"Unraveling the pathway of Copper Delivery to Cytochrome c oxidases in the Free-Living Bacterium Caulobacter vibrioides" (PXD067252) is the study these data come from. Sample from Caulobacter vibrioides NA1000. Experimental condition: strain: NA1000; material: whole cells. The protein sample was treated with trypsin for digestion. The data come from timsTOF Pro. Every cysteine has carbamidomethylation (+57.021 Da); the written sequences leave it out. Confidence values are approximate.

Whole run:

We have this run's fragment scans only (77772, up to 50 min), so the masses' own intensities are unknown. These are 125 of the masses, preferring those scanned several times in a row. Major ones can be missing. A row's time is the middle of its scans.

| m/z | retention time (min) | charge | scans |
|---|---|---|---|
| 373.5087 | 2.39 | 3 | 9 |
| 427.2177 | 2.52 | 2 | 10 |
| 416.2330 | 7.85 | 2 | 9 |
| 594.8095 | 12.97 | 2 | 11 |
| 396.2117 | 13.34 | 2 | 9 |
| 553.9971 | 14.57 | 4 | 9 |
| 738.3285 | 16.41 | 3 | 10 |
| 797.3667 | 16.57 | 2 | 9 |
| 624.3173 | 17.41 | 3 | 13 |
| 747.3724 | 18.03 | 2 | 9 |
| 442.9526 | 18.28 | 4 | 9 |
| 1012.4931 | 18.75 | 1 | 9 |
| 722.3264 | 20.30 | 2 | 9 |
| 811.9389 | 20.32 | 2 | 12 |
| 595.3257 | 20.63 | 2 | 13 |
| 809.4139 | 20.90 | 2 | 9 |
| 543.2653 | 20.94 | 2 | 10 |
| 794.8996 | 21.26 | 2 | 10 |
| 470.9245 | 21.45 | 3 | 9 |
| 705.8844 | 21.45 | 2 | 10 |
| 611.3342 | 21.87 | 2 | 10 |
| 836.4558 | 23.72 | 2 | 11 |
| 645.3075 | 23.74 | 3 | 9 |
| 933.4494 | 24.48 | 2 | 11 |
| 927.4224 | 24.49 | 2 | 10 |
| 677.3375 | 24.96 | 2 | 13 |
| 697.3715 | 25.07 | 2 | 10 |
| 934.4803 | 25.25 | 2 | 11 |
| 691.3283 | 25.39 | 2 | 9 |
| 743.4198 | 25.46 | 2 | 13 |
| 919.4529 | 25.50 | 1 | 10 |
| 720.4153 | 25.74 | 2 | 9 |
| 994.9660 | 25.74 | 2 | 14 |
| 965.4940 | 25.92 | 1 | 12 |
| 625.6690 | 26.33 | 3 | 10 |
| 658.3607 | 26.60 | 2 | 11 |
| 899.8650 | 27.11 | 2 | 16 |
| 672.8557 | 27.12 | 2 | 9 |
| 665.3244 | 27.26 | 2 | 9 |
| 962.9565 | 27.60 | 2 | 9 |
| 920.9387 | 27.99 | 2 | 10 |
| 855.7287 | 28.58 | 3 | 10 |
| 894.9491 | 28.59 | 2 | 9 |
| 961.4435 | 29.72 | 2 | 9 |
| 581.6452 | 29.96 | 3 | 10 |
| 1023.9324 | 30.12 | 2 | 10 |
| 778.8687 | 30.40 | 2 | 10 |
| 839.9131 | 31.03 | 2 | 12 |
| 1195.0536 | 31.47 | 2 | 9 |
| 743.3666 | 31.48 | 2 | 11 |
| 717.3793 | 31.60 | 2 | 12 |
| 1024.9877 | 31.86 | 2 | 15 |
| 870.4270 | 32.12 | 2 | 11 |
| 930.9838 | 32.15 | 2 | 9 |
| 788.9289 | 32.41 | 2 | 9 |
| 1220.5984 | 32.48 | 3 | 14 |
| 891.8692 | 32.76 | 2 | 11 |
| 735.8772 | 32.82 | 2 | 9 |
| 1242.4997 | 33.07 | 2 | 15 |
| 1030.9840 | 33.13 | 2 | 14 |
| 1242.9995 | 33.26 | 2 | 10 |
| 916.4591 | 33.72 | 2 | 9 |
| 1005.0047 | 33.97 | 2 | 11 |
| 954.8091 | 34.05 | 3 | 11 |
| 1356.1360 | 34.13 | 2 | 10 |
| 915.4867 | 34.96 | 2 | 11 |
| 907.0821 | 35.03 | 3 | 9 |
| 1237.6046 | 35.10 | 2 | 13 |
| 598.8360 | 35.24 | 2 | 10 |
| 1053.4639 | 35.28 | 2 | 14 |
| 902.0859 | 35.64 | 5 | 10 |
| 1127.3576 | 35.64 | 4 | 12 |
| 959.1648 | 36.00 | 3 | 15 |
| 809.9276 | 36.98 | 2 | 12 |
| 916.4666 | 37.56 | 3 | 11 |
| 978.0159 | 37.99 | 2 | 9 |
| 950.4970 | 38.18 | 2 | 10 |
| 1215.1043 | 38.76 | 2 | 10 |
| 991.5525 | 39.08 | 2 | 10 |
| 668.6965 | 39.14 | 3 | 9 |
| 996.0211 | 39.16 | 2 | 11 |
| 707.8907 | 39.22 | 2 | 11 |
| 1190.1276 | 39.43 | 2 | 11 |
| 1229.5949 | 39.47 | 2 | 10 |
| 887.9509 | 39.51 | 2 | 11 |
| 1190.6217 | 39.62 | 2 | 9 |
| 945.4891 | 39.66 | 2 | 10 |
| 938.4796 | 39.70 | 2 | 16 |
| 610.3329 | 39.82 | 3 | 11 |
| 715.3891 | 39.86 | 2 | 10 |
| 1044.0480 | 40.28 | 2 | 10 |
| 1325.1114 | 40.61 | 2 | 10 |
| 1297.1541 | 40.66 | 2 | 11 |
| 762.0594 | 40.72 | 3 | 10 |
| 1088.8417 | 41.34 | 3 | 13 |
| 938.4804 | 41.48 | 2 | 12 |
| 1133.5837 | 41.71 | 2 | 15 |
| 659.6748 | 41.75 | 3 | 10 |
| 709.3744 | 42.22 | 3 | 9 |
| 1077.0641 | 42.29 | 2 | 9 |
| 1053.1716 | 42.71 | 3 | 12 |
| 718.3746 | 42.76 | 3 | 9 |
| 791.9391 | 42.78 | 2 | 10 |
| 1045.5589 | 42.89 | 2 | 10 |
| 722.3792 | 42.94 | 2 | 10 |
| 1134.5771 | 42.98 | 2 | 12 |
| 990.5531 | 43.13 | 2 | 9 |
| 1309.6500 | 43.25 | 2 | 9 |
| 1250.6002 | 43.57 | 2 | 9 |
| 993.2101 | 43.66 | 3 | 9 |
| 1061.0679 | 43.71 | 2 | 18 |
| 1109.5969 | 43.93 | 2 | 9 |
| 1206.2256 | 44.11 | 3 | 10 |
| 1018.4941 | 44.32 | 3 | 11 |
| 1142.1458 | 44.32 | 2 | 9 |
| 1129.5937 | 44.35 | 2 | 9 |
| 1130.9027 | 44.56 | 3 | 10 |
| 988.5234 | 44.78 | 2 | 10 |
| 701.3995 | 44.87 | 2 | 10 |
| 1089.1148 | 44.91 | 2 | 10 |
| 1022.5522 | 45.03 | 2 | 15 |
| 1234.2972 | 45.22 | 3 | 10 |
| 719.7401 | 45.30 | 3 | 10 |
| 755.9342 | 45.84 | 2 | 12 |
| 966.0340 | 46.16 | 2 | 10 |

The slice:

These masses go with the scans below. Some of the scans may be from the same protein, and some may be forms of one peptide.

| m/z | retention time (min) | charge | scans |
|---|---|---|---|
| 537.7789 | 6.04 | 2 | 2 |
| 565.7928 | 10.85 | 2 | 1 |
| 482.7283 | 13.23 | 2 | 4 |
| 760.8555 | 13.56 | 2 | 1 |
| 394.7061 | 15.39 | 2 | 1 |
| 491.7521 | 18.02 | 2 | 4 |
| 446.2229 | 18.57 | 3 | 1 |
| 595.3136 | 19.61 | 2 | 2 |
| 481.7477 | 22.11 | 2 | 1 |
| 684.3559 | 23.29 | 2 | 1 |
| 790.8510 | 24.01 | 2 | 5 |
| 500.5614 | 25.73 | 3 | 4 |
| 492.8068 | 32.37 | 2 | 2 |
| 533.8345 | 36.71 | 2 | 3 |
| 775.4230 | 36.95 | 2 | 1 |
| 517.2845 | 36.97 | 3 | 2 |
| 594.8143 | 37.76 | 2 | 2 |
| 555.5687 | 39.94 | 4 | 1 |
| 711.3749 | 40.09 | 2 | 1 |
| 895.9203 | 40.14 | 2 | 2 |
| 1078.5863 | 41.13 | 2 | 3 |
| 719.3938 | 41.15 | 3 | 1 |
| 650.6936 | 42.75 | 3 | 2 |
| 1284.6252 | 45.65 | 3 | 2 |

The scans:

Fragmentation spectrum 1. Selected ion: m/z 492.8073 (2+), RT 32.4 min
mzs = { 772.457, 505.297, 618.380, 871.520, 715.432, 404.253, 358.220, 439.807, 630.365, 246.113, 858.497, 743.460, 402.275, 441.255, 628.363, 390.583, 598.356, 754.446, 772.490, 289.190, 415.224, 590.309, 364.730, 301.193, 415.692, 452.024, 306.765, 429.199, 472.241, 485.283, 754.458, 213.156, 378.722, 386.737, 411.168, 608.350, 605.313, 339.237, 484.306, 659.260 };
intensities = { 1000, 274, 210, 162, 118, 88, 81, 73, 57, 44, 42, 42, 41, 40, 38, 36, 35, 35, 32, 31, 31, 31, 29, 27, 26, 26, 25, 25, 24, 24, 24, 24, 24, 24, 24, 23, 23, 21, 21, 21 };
Rank 1: LVGPITSGLK (very strong, 99%)
Identified fragments: 213.156 [b2], 358.220 [y7²⁺], 386.737 [y8²⁺], 404.253 [y4], 505.297 [y5], 618.380 [y6], 715.432 [y7], 754.446 [y8-H2O], 772.457 [y8], 871.520 [y9]

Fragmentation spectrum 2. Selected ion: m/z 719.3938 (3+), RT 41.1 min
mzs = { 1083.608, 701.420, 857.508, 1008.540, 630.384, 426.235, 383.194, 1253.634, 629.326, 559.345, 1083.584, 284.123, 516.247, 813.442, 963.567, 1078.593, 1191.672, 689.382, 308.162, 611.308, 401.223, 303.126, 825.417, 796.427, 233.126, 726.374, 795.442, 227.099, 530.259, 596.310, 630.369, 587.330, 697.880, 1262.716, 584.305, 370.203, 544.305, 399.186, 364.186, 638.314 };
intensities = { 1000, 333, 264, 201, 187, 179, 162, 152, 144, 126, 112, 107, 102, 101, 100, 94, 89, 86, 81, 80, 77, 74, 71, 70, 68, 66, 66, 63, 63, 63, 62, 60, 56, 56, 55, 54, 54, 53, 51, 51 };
Rank 1: ALVTNSNLPYPEGVAAAEVLK (strong, 90%)
Identified fragments: 284.123 [internal PEG], 383.194 [internal PEGV], 559.345 [y5], 630.384 [y6], 701.420 [y7], 795.442 [b8-H2O], 796.427 [b8-NH3], 813.442 [b8], 857.508 [y9], 1083.608 [y11]

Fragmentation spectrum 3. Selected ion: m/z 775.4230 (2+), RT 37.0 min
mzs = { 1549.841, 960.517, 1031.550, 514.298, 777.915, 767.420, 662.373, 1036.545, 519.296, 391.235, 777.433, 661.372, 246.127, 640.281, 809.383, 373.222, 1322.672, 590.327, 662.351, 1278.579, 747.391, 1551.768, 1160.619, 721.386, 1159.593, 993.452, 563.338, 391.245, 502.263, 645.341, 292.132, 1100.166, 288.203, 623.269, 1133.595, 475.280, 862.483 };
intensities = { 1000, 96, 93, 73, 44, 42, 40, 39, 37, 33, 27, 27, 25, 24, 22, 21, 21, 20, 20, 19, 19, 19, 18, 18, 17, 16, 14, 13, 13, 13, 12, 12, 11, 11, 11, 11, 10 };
Rank 1: KVYQAGELFPELR (very strong, 99%)
Identified fragments: 288.203 [y2], 373.222 [b3-H2O], 391.235 [b3], 502.263 [b4-NH3], 514.298 [y4], 519.296 [b4], 590.327 [b5], 661.372 [y5], 960.517 [y8], 1031.550 [y9], 1036.545 [b9], 1133.595 [b10], 1159.593 [y10], 1322.672 [y11], 1549.841 [parent]

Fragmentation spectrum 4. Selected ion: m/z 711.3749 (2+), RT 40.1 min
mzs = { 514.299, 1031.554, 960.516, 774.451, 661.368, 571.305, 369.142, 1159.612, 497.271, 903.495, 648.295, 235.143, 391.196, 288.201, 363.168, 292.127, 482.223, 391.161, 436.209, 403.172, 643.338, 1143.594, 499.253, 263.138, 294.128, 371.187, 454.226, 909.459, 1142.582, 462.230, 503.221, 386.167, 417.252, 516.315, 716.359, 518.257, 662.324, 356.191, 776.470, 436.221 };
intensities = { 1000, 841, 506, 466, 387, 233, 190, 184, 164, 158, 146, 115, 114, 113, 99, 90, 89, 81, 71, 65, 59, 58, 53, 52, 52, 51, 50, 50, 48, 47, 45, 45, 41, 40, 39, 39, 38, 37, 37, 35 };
Relative to scan 3, this peptide measures about 128.10 Da lighter. Recurring here: scan 3's y2, y4, y5, y8, y9 and y10. Shifted by that mass: scan 3's b3 to 263.138 (b2 here), b4 to 391.196 (b3 here).
Rank 1: VYQAGELFPELR (very strong, 99%)
Identified fragments: 235.143 [a2], 263.138 [b2], 288.201 [y2], 363.168 [internal YQA], 386.167 [internal QAGE], 391.196 [b3], 497.271 [y4-NH3], 514.299 [y4], 571.305 [y10-H2O²⁺], 648.295 [b6], 661.368 [y5], 774.451 [y6], 903.495 [y7], 960.516 [y8], 1031.554 [y9], 1142.582 [y10-NH3], 1143.594 [y10-NH3 isotope], 1159.612 [y10]

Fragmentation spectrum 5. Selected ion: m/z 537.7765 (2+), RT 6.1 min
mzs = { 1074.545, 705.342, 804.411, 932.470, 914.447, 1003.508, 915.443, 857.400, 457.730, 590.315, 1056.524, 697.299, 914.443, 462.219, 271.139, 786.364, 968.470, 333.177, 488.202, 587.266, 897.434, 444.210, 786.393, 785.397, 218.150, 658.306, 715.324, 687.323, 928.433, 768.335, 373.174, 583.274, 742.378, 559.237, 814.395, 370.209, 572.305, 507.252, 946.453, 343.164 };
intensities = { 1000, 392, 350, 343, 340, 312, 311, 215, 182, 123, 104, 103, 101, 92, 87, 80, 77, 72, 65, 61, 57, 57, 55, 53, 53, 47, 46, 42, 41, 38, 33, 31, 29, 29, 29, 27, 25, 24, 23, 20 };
Rank 1: AAQVDKEDAK (very strong, 99%)
Identified fragments: 218.150 [y2], 271.139 [b3], 333.177 [y3], 343.164 [internal QVD], 370.209 [b4], 373.174 [internal DKE], 444.210 [y4-H2O], 457.730 [y8-H2O²⁺], 462.219 [y4], 488.202 [internal DKED], 572.305 [y5-H2O], 590.315 [y5], 705.342 [y6], 742.378 [b7], 786.393 [y7-H2O], 804.411 [y7], 857.400 [b8], 915.443 [y8-NH3], 928.433 [b9], 932.470 [y8], 1003.508 [y9], 1074.545 [parent]

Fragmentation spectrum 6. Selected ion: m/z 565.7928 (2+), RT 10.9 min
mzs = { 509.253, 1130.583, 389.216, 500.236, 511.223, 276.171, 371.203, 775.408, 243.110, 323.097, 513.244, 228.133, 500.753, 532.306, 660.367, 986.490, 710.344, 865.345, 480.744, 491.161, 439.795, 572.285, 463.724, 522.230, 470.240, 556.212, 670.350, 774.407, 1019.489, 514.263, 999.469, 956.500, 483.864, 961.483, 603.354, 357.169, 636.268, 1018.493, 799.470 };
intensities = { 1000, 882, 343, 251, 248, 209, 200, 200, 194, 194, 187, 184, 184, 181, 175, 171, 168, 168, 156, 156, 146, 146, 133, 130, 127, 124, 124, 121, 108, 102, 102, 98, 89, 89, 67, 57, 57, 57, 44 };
Rank 1: LGGENGAKEAGK (very strong, 99%)
Identified fragments: 228.133 [b3], 243.110 [internal NGA], 371.203 [internal NGAK], 480.744 [y10²⁺], 509.253 [y11²⁺], 511.223 [b6-NH3], 532.306 [y5], 603.354 [y6], 660.367 [y7], 710.344 [b8-NH3], 774.407 [y8], 999.469 [y11-H2O], 1130.583 [parent]

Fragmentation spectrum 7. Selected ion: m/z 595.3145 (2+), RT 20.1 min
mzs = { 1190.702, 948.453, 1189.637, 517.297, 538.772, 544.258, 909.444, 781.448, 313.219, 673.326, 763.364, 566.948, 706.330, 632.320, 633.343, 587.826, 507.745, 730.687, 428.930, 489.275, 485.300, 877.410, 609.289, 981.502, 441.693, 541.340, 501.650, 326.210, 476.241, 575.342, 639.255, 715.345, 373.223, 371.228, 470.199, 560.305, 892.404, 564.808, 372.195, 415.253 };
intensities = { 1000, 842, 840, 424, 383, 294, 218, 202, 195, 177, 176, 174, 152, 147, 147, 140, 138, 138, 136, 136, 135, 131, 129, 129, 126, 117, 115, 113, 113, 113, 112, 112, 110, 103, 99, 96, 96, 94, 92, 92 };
Rank 1: IKANMDEQLK (very strong, 99%)
Identified fragments: 313.219 [b3], 371.228 [y3-NH3], 517.297 [y4], 538.772 [y9²⁺], 632.320 [y5], 673.326 [b6], 763.364 [y6], 877.410 [y7], 948.453 [y8]

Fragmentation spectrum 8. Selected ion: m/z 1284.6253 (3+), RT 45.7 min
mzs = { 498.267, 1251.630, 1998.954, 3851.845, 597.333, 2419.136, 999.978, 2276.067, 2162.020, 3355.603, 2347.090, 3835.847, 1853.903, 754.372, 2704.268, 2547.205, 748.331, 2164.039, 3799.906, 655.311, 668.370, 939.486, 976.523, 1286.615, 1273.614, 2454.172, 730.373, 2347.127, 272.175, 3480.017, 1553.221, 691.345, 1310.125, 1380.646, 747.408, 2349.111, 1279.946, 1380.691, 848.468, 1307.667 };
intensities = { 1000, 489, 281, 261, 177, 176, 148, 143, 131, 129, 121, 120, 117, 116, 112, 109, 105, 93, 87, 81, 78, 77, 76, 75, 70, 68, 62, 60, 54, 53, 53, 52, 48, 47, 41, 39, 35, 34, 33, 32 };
Rank 1: STLFNALTQTASAQAANYPFCTIEPNTGDVAVPEPR (strong, 90%)
Identified fragments: 272.175 [y2], 498.267 [y4], 597.333 [y5], 668.370 [y6], 730.373 [b7-NH3], 747.408 [b7], 748.331 [internal PFCTIE], 939.486 [y9], 976.523 [b9], 999.978 [y18²⁺], 1251.630 [y12], 1273.614 [y23²⁺], 1380.691 [y13], 1553.221 [y29²⁺], 1853.903 [b18], 1998.954 [y18], 2162.020 [y19], 2276.067 [y20], 2347.090 [y21], 2454.172 [b23-H2O], 2704.268 [y25], 3851.845 [parent]

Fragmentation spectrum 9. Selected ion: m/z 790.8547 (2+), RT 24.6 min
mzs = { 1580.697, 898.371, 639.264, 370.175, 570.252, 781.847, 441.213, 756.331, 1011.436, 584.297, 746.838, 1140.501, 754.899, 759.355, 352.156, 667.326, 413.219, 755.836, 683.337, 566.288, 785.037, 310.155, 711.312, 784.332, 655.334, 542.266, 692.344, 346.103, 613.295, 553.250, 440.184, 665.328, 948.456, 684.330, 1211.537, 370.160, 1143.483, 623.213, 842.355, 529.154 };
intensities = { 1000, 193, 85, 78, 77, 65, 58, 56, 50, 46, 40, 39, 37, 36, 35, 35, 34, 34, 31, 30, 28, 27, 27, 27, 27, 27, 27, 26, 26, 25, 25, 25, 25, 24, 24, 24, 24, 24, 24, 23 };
Rank 1: APNSAELGMAEM(+15.99)SEK (moderate, 80%); APNSAELGM(+15.99)AEMSEK (very weak, 5%)
The peaks do not settle the modification site.
Identified fragments under the best match: 352.156 [b4-H2O], 370.175 [b4], 413.219 [a5], 441.213 [b5], 570.252 [b6], 639.264 [y5], 665.328 [b7-H2O], 683.337 [b7], 746.838 [y14-NH3²⁺], 781.847 [parent-H2O²⁺], 898.371 [y8], 1011.436 [y9], 1140.501 [y10], 1211.537 [y11], 1580.697 [parent]

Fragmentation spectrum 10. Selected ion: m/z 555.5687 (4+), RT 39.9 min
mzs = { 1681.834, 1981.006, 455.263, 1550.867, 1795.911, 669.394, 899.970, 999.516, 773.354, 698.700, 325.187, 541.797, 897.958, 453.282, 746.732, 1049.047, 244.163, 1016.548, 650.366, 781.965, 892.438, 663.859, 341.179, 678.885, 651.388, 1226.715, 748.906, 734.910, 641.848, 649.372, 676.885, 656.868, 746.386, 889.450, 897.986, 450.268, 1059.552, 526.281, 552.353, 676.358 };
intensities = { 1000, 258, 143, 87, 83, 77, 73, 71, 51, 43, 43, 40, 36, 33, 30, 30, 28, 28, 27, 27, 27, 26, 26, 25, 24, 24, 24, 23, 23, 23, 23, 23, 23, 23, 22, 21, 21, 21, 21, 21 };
Rank 1: IRDWSDLIKPGVAVITPNPK (strong, 90%)
Identified fragments: 244.163 [y2], 341.179 [y3-NH3], 455.263 [y4], 651.388 [y6-H2O], 669.394 [y6], 773.354 [b6], 999.516 [b8], 1550.867 [b14]

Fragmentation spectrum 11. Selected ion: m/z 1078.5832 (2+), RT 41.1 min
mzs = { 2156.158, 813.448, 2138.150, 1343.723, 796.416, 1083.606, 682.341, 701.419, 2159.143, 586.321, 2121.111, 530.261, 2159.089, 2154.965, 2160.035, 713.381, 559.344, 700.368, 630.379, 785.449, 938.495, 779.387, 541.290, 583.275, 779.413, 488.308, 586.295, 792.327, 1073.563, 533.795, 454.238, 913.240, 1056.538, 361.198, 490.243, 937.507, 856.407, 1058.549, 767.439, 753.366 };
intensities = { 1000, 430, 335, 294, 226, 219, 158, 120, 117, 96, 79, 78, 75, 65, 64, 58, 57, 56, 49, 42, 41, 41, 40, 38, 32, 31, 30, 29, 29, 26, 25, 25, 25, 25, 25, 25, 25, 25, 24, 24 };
Same neutral mass as scan 2, at another charge and at about the same time. Recurring here: scan 2's b8, y5, y6, y7 and y11.
Rank 1: ALVTNSNLPYPEGVAAAEVLK (strong, 90%)
Identified fragments: 488.308 [y4], 533.795 [y11-NH3²⁺], 559.344 [y5], 586.321 [b6], 630.379 [y6], 700.368 [b7], 701.419 [y7], 785.449 [a8], 796.416 [b8-NH3], 813.448 [b8], 1056.538 [b10-NH3], 1073.563 [b10], 1083.606 [y11], 1343.723 [y13], 2156.158 [parent]

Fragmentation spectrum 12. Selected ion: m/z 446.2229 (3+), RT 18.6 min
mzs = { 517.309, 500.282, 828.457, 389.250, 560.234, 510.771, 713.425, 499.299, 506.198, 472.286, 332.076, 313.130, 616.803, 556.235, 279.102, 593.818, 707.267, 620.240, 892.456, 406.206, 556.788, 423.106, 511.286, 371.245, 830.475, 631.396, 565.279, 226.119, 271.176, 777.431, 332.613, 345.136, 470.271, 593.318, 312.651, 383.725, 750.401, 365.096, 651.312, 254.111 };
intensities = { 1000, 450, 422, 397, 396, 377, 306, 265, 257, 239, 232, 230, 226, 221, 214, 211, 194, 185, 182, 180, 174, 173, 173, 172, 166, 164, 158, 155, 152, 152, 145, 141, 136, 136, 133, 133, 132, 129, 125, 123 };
Rank 1: SGGDKDM(+15.99)IQTLR (very strong, 99%)
Identified fragments: 271.176 [y2-NH3], 345.136 [b7-H2O²⁺], 371.245 [y3-H2O], 389.250 [y3], 499.299 [y4-H2O], 500.282 [y4-NH3], 517.309 [y4], 560.234 [b6], 616.803 [y11-NH3²⁺], 707.267 [b7], 777.431 [y6], 828.457 [y7-CH4SO], 892.456 [y7]

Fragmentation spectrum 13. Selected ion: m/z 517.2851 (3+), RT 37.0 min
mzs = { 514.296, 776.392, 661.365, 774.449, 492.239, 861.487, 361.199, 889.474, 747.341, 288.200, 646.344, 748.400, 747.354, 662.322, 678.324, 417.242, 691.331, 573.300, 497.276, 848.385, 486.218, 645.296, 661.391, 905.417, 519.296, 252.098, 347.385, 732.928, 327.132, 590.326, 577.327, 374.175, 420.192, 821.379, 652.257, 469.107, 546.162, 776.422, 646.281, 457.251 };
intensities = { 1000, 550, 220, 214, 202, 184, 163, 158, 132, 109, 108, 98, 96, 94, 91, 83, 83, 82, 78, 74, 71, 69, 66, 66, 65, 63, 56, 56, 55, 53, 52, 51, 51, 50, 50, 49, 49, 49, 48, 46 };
The same neutral mass as scan 3, at another charge and at about the same time. Shared peaks include that scan's b4, b5, y2, y4 and y5.
Rank 1: KVYQAGELFPELR (very strong, 99%)
Identified fragments: 288.200 [y2], 417.242 [y3], 497.276 [y4-NH3], 514.296 [y4], 519.296 [b4], 573.300 [b5-NH3], 590.326 [b5], 661.365 [y5], 748.400 [a7], 774.449 [y6], 776.392 [b7], 889.474 [b8]

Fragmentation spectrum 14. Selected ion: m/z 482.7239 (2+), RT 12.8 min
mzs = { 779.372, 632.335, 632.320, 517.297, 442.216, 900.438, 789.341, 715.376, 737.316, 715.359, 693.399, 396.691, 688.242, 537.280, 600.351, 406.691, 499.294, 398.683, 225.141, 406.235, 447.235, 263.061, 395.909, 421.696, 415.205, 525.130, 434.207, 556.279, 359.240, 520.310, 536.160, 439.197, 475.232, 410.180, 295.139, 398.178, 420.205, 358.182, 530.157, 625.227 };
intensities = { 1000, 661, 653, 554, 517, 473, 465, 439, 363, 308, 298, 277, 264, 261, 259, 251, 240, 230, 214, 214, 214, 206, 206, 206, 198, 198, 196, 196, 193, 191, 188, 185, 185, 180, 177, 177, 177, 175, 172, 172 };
Rank 1: ANM(+15.99)DEQLK (strong, 90%)
Identified fragments: 499.294 [y4-H2O], 517.297 [y4], 632.320 [y5], 715.359 [y6-CH4SO], 779.372 [y6]

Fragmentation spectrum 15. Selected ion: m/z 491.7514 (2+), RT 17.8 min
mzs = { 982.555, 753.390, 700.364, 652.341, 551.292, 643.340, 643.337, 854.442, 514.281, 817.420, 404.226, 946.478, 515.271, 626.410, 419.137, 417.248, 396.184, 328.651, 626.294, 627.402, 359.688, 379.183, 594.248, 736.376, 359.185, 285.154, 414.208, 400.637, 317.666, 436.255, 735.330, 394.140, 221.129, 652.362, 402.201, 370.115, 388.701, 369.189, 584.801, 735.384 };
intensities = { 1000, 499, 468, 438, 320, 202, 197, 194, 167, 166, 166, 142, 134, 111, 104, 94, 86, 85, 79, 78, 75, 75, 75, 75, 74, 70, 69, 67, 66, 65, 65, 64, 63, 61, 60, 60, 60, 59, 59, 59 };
Rank 1: GATTTFTQR (very strong, 99%)
Identified fragments: 317.666 [y5-H2O²⁺], 404.226 [y3], 551.292 [y4], 652.341 [y5], 735.384 [y6-H2O], 753.390 [y6], 854.442 [y7]

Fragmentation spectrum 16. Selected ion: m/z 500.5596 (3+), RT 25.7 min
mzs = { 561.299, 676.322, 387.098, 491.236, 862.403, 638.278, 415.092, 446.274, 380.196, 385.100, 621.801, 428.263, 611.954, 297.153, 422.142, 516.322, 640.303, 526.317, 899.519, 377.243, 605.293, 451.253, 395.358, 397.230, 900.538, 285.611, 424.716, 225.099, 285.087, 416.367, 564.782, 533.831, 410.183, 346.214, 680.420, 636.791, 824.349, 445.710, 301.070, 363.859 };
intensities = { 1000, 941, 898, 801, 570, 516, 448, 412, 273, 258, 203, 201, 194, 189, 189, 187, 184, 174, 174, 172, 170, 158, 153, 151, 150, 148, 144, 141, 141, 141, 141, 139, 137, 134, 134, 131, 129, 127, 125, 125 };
Rank 1: GHPGAAM(+15.99)WDDAISR (strong, 90%)
Identified fragments: 297.153 [internal PGAA], 428.263 [y4-H2O], 446.274 [y4], 491.236 [b6], 561.299 [y5], 638.278 [b7], 676.322 [y6], 824.349 [b8], 862.403 [y7]

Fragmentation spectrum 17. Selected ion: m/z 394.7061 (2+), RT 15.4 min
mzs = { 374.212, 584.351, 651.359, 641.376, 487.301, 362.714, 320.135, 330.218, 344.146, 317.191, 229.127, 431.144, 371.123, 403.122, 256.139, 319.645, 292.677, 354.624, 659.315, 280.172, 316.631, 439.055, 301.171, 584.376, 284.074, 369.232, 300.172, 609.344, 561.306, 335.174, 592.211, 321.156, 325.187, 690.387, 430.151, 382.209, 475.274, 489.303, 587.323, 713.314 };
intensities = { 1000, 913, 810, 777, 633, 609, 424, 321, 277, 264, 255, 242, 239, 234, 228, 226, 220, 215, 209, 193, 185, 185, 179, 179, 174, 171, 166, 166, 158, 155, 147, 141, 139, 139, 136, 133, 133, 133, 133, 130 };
Rank 1: none found

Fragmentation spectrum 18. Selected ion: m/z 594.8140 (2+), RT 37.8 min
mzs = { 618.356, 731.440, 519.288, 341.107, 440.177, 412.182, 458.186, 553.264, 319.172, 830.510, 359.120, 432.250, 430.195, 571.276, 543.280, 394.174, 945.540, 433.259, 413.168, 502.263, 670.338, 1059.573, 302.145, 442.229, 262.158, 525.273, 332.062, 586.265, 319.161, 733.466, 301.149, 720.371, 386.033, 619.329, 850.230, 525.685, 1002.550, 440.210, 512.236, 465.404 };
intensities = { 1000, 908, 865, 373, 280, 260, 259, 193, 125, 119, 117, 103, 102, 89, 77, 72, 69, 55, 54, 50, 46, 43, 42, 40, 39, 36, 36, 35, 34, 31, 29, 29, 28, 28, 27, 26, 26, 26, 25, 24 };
Rank 1: NLDDLVEKSR (strong, 90%)
Identified fragments: 430.195 [a4], 440.177 [b4-H2O], 458.186 [b4], 502.263 [y4-NH3], 519.288 [y4], 543.280 [a5], 553.264 [b5-H2O], 571.276 [b5], 618.356 [y5], 670.338 [b6], 731.440 [y6]

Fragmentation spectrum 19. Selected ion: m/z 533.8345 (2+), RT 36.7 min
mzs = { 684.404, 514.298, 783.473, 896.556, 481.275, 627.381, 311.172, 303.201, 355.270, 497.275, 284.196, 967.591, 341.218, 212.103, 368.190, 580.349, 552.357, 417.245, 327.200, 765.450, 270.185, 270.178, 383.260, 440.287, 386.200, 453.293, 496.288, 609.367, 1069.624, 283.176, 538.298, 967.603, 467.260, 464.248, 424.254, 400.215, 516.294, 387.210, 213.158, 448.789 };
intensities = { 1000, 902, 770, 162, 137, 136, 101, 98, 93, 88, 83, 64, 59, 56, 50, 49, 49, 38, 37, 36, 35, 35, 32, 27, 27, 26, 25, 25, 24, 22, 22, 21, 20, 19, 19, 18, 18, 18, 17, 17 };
Rank 1: VAIVGLPNVGK (very strong, 99%)
Identified fragments: 212.103 [internal PN], 213.158 [internal IV], 284.196 [b3], 303.201 [y3], 311.172 [internal PNV], 341.218 [internal AIVG], 355.270 [a4], 368.190 [internal PNVG], 383.260 [b4], 400.215 [y4-NH3], 417.245 [y4], 424.254 [internal LPNV], 440.287 [b5], 497.275 [y5-NH3], 514.298 [y5], 627.381 [y6], 684.404 [y7], 783.473 [y8], 896.556 [y9], 967.591 [y10]

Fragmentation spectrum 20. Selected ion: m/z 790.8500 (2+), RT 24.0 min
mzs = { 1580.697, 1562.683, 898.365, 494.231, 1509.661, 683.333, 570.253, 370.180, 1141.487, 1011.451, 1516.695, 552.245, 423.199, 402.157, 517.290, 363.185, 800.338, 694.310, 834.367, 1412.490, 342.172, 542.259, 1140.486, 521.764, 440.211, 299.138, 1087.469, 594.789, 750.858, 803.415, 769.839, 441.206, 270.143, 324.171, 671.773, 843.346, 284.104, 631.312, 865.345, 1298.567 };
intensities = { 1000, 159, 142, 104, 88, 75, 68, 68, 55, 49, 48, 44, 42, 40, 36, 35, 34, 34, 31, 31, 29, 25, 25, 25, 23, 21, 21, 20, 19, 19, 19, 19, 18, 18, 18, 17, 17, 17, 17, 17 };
Rank 1: APNSAELGM(+15.99)AEMSEK (very strong, 99%)
Identified fragments: 299.138 [internal PNS], 363.185 [y3], 423.199 [b5-H2O], 441.206 [b5], 494.231 [y4], 542.259 [a6], 552.245 [b6-H2O], 570.253 [b6], 683.333 [b7], 694.310 [y6], 834.367 [y8-CH4SO], 898.365 [y8], 1011.451 [y9], 1087.469 [b11], 1140.486 [y10], 1298.567 [y12], 1509.661 [y14], 1580.697 [parent]

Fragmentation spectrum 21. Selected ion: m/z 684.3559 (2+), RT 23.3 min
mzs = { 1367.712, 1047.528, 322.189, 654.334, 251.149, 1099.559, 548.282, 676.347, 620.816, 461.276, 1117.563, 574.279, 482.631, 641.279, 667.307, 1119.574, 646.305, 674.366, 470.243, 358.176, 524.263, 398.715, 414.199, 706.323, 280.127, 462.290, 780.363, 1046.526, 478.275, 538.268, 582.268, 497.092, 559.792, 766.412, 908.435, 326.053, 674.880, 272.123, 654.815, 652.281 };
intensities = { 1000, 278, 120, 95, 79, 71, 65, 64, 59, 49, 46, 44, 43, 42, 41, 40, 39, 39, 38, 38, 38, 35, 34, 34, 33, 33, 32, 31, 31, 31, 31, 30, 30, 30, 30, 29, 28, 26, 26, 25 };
Rank 1: HLAPEFPDTGRK (strong, 90%)
Identified fragments: 251.149 [b2], 322.189 [b3], 461.276 [y4], 548.282 [b5], 1046.526 [y9], 1099.559 [y10-H2O], 1117.563 [y10], 1367.712 [parent]

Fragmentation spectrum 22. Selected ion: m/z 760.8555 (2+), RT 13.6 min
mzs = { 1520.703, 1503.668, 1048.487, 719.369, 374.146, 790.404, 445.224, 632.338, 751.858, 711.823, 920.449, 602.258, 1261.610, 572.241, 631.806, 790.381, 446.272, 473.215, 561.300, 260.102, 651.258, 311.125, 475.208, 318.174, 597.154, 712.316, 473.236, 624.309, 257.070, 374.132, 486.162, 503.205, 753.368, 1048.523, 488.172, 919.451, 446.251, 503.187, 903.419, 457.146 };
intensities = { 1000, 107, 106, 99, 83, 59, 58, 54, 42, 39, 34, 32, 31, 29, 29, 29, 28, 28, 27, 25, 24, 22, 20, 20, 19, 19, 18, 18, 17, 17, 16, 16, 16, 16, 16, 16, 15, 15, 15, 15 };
Rank 1: VCNVEEASADKGNK (very strong, 99%)
Identified fragments: 260.102 [b2], 318.174 [y3], 374.146 [b3], 445.224 [a4], 446.272 [y4], 473.215 [b4], 503.187 [internal CNVE], 561.300 [y5], 602.258 [b5], 632.338 [y6], 719.369 [y7], 751.858 [parent-H2O²⁺], 790.404 [y8], 919.451 [y9], 1048.487 [y10], 1261.610 [y12], 1520.703 [parent]

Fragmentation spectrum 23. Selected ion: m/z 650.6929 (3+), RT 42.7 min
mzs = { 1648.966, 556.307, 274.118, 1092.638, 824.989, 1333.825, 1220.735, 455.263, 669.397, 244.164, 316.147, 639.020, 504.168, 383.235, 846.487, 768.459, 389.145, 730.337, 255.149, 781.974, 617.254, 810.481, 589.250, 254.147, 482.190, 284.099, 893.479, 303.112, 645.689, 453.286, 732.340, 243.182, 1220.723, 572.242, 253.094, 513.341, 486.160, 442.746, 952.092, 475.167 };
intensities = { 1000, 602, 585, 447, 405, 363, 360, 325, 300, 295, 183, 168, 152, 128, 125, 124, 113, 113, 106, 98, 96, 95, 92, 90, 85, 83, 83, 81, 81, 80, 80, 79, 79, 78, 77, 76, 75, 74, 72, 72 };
Against scan 10, this peptide measures about 269.19 Da lighter. The peaks in common include scan 10's y2, y4 and y6. Shifted by that mass: scan 10's b6 to 504.168 (b4 here), b8 to 730.337 (b6 here).
Rank 1: DWSDLIKPGVAVITPNPK (very strong, 99%)
Identified fragments: 244.164 [y2], 254.147 [internal PGV], 274.118 [a2], 284.099 [b2-H2O], 316.147 [internal SDL], 389.145 [b3], 455.263 [y4], 486.160 [b4-H2O], 504.168 [b4], 556.307 [y5], 617.254 [b5], 669.397 [y6], 730.337 [b6], 768.459 [y7], 824.989 [y16²⁺], 893.479 [b17-H2O²⁺], 1092.638 [y11], 1220.735 [y12], 1333.825 [y13], 1648.966 [y16]

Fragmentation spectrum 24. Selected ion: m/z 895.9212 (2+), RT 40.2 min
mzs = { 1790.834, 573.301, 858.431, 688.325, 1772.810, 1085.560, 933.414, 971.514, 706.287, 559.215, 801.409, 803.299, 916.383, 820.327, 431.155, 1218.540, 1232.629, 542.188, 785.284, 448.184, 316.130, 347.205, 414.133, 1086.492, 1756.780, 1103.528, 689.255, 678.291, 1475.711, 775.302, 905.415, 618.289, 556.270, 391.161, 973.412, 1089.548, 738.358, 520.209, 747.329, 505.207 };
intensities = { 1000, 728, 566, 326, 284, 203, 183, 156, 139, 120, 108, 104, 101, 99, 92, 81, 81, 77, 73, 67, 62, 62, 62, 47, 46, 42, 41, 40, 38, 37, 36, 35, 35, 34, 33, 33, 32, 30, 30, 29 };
Rank 1: WEDQFNLGLDPETAR (very strong, 99%)
Identified fragments: 316.130 [b2], 347.205 [y3], 391.161 [internal DQF], 431.155 [b3], 505.207 [internal DQFN], 542.188 [b4-NH3], 556.270 [y5-NH3], 559.215 [b4], 573.301 [y5], 678.291 [a5], 688.325 [y6], 689.255 [b5-NH3], 706.287 [b5], 738.358 [y13²⁺], 801.409 [y7], 803.299 [b6-NH3], 820.327 [b6], 858.431 [y8], 905.415 [a7], 916.383 [b7-NH3], 933.414 [b7], 971.514 [y9], 973.412 [b8-NH3], 1085.560 [y10], 1086.492 [b9-NH3], 1103.528 [b9], 1218.540 [b10], 1232.629 [y11], 1475.711 [y13], 1790.834 [parent]

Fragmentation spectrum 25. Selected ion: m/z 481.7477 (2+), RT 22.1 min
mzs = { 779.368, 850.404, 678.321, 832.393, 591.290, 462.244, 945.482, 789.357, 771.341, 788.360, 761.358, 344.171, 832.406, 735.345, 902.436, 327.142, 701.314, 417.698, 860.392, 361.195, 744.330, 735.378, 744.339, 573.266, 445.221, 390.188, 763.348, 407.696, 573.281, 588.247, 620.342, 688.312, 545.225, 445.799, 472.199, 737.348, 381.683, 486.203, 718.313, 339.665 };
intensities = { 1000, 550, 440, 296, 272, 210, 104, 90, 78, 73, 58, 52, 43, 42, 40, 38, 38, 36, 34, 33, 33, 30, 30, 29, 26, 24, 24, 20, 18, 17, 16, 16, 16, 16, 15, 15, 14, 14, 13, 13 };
Rank 1: no peptide assigned
Some peaks fit a peptide that may have been co-isolated: IATSETWR (2+, m/z 482.25): 462.244 [y3], 591.290 [y4], 678.321 [y5], 779.368 [y6], 850.404 [y7]

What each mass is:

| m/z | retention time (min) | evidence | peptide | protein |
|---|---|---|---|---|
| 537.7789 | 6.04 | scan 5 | AAQVDKEDAK | ychF |
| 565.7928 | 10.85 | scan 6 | LGGENGAKEAGK | ychF |
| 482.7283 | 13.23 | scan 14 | ANM(+15.99)DEQLK | thiC |
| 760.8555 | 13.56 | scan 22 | VCNVEEASADKGNK | ychF |
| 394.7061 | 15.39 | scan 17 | unlabelled | - |
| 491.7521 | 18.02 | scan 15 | GATTTFTQR | ABC-type sulfate transport system, periplasmic component (A0A0H3C475) |
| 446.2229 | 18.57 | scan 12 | SGGDKDM(+15.99)IQTLR | ychF |
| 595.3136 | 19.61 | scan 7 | IKANMDEQLK | thiC |
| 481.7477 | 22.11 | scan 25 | unlabelled | - |
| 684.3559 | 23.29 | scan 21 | HLAPEFPDTGRK | thiC |
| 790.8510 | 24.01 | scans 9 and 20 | APNSAELGM(+15.99)AEMSEK | thiC |
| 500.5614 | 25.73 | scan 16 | GHPGAAM(+15.99)WDDAISR | thiC |
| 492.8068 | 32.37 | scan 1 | LVGPITSGLK | Oligopeptide transporter (A0A0H3CBB6) |
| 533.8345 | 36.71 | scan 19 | VAIVGLPNVGK | ychF |
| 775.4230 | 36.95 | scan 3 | KVYQAGELFPELR | thiC |
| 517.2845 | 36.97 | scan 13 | KVYQAGELFPELR | thiC |
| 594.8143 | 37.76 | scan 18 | NLDDLVEKSR | Colicin V production protein CvpA (A0A0H3CA62) |
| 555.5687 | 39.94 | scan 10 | IRDWSDLIKPGVAVITPNPK | ABC-type sulfate transport system, periplasmic component (A0A0H3C475) |
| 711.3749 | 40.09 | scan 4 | VYQAGELFPELR | thiC |
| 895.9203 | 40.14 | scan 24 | WEDQFNLGLDPETAR | thiC |
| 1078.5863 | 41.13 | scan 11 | ALVTNSNLPYPEGVAAAEVLK | Oligopeptide transporter (A0A0H3CBB6) |
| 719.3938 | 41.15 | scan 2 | ALVTNSNLPYPEGVAAAEVLK | Oligopeptide transporter (A0A0H3CBB6) |
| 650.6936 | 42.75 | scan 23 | DWSDLIKPGVAVITPNPK | ABC-type sulfate transport system, periplasmic component (A0A0H3C475) |
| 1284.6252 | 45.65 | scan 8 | STLFNALTQTASAQAANYPFCTIEPNTGDVAVPEPR | ychF |

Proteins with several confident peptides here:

- Scans 1, 2 and 11: 2 peptides of Oligopeptide transporter (CCNA_02729, A0A0H3CBB6). These scans cover residues 126-146 and 285-294 of its 666 residues.
- Scans 3, 4, 7, 9, 13, 14, 16, 20, 21 and 24: 8 peptides of Phosphomethylpyrimidine synthase (thiC, B8GX84). These scans cover residues 24-36, 110-121, 423-432, 509-522, 529-543 and 585-599 of its 612 residues.
- Scans 5, 6, 8, 12, 19 and 22: 6 peptides of Ribosome-binding ATPase YchF (ychF, A0A0H3C709). These scans cover residues 5-51, 154-165, 182-191, 207-220 and 333-344 of its 366 residues.
- Scans 10, 15 and 23: 3 peptides of ABC-type sulfate transport system, periplasmic component (CCNA_00288, A0A0H3C475). These scans cover residues 148-167 and 214-222 of its 349 residues.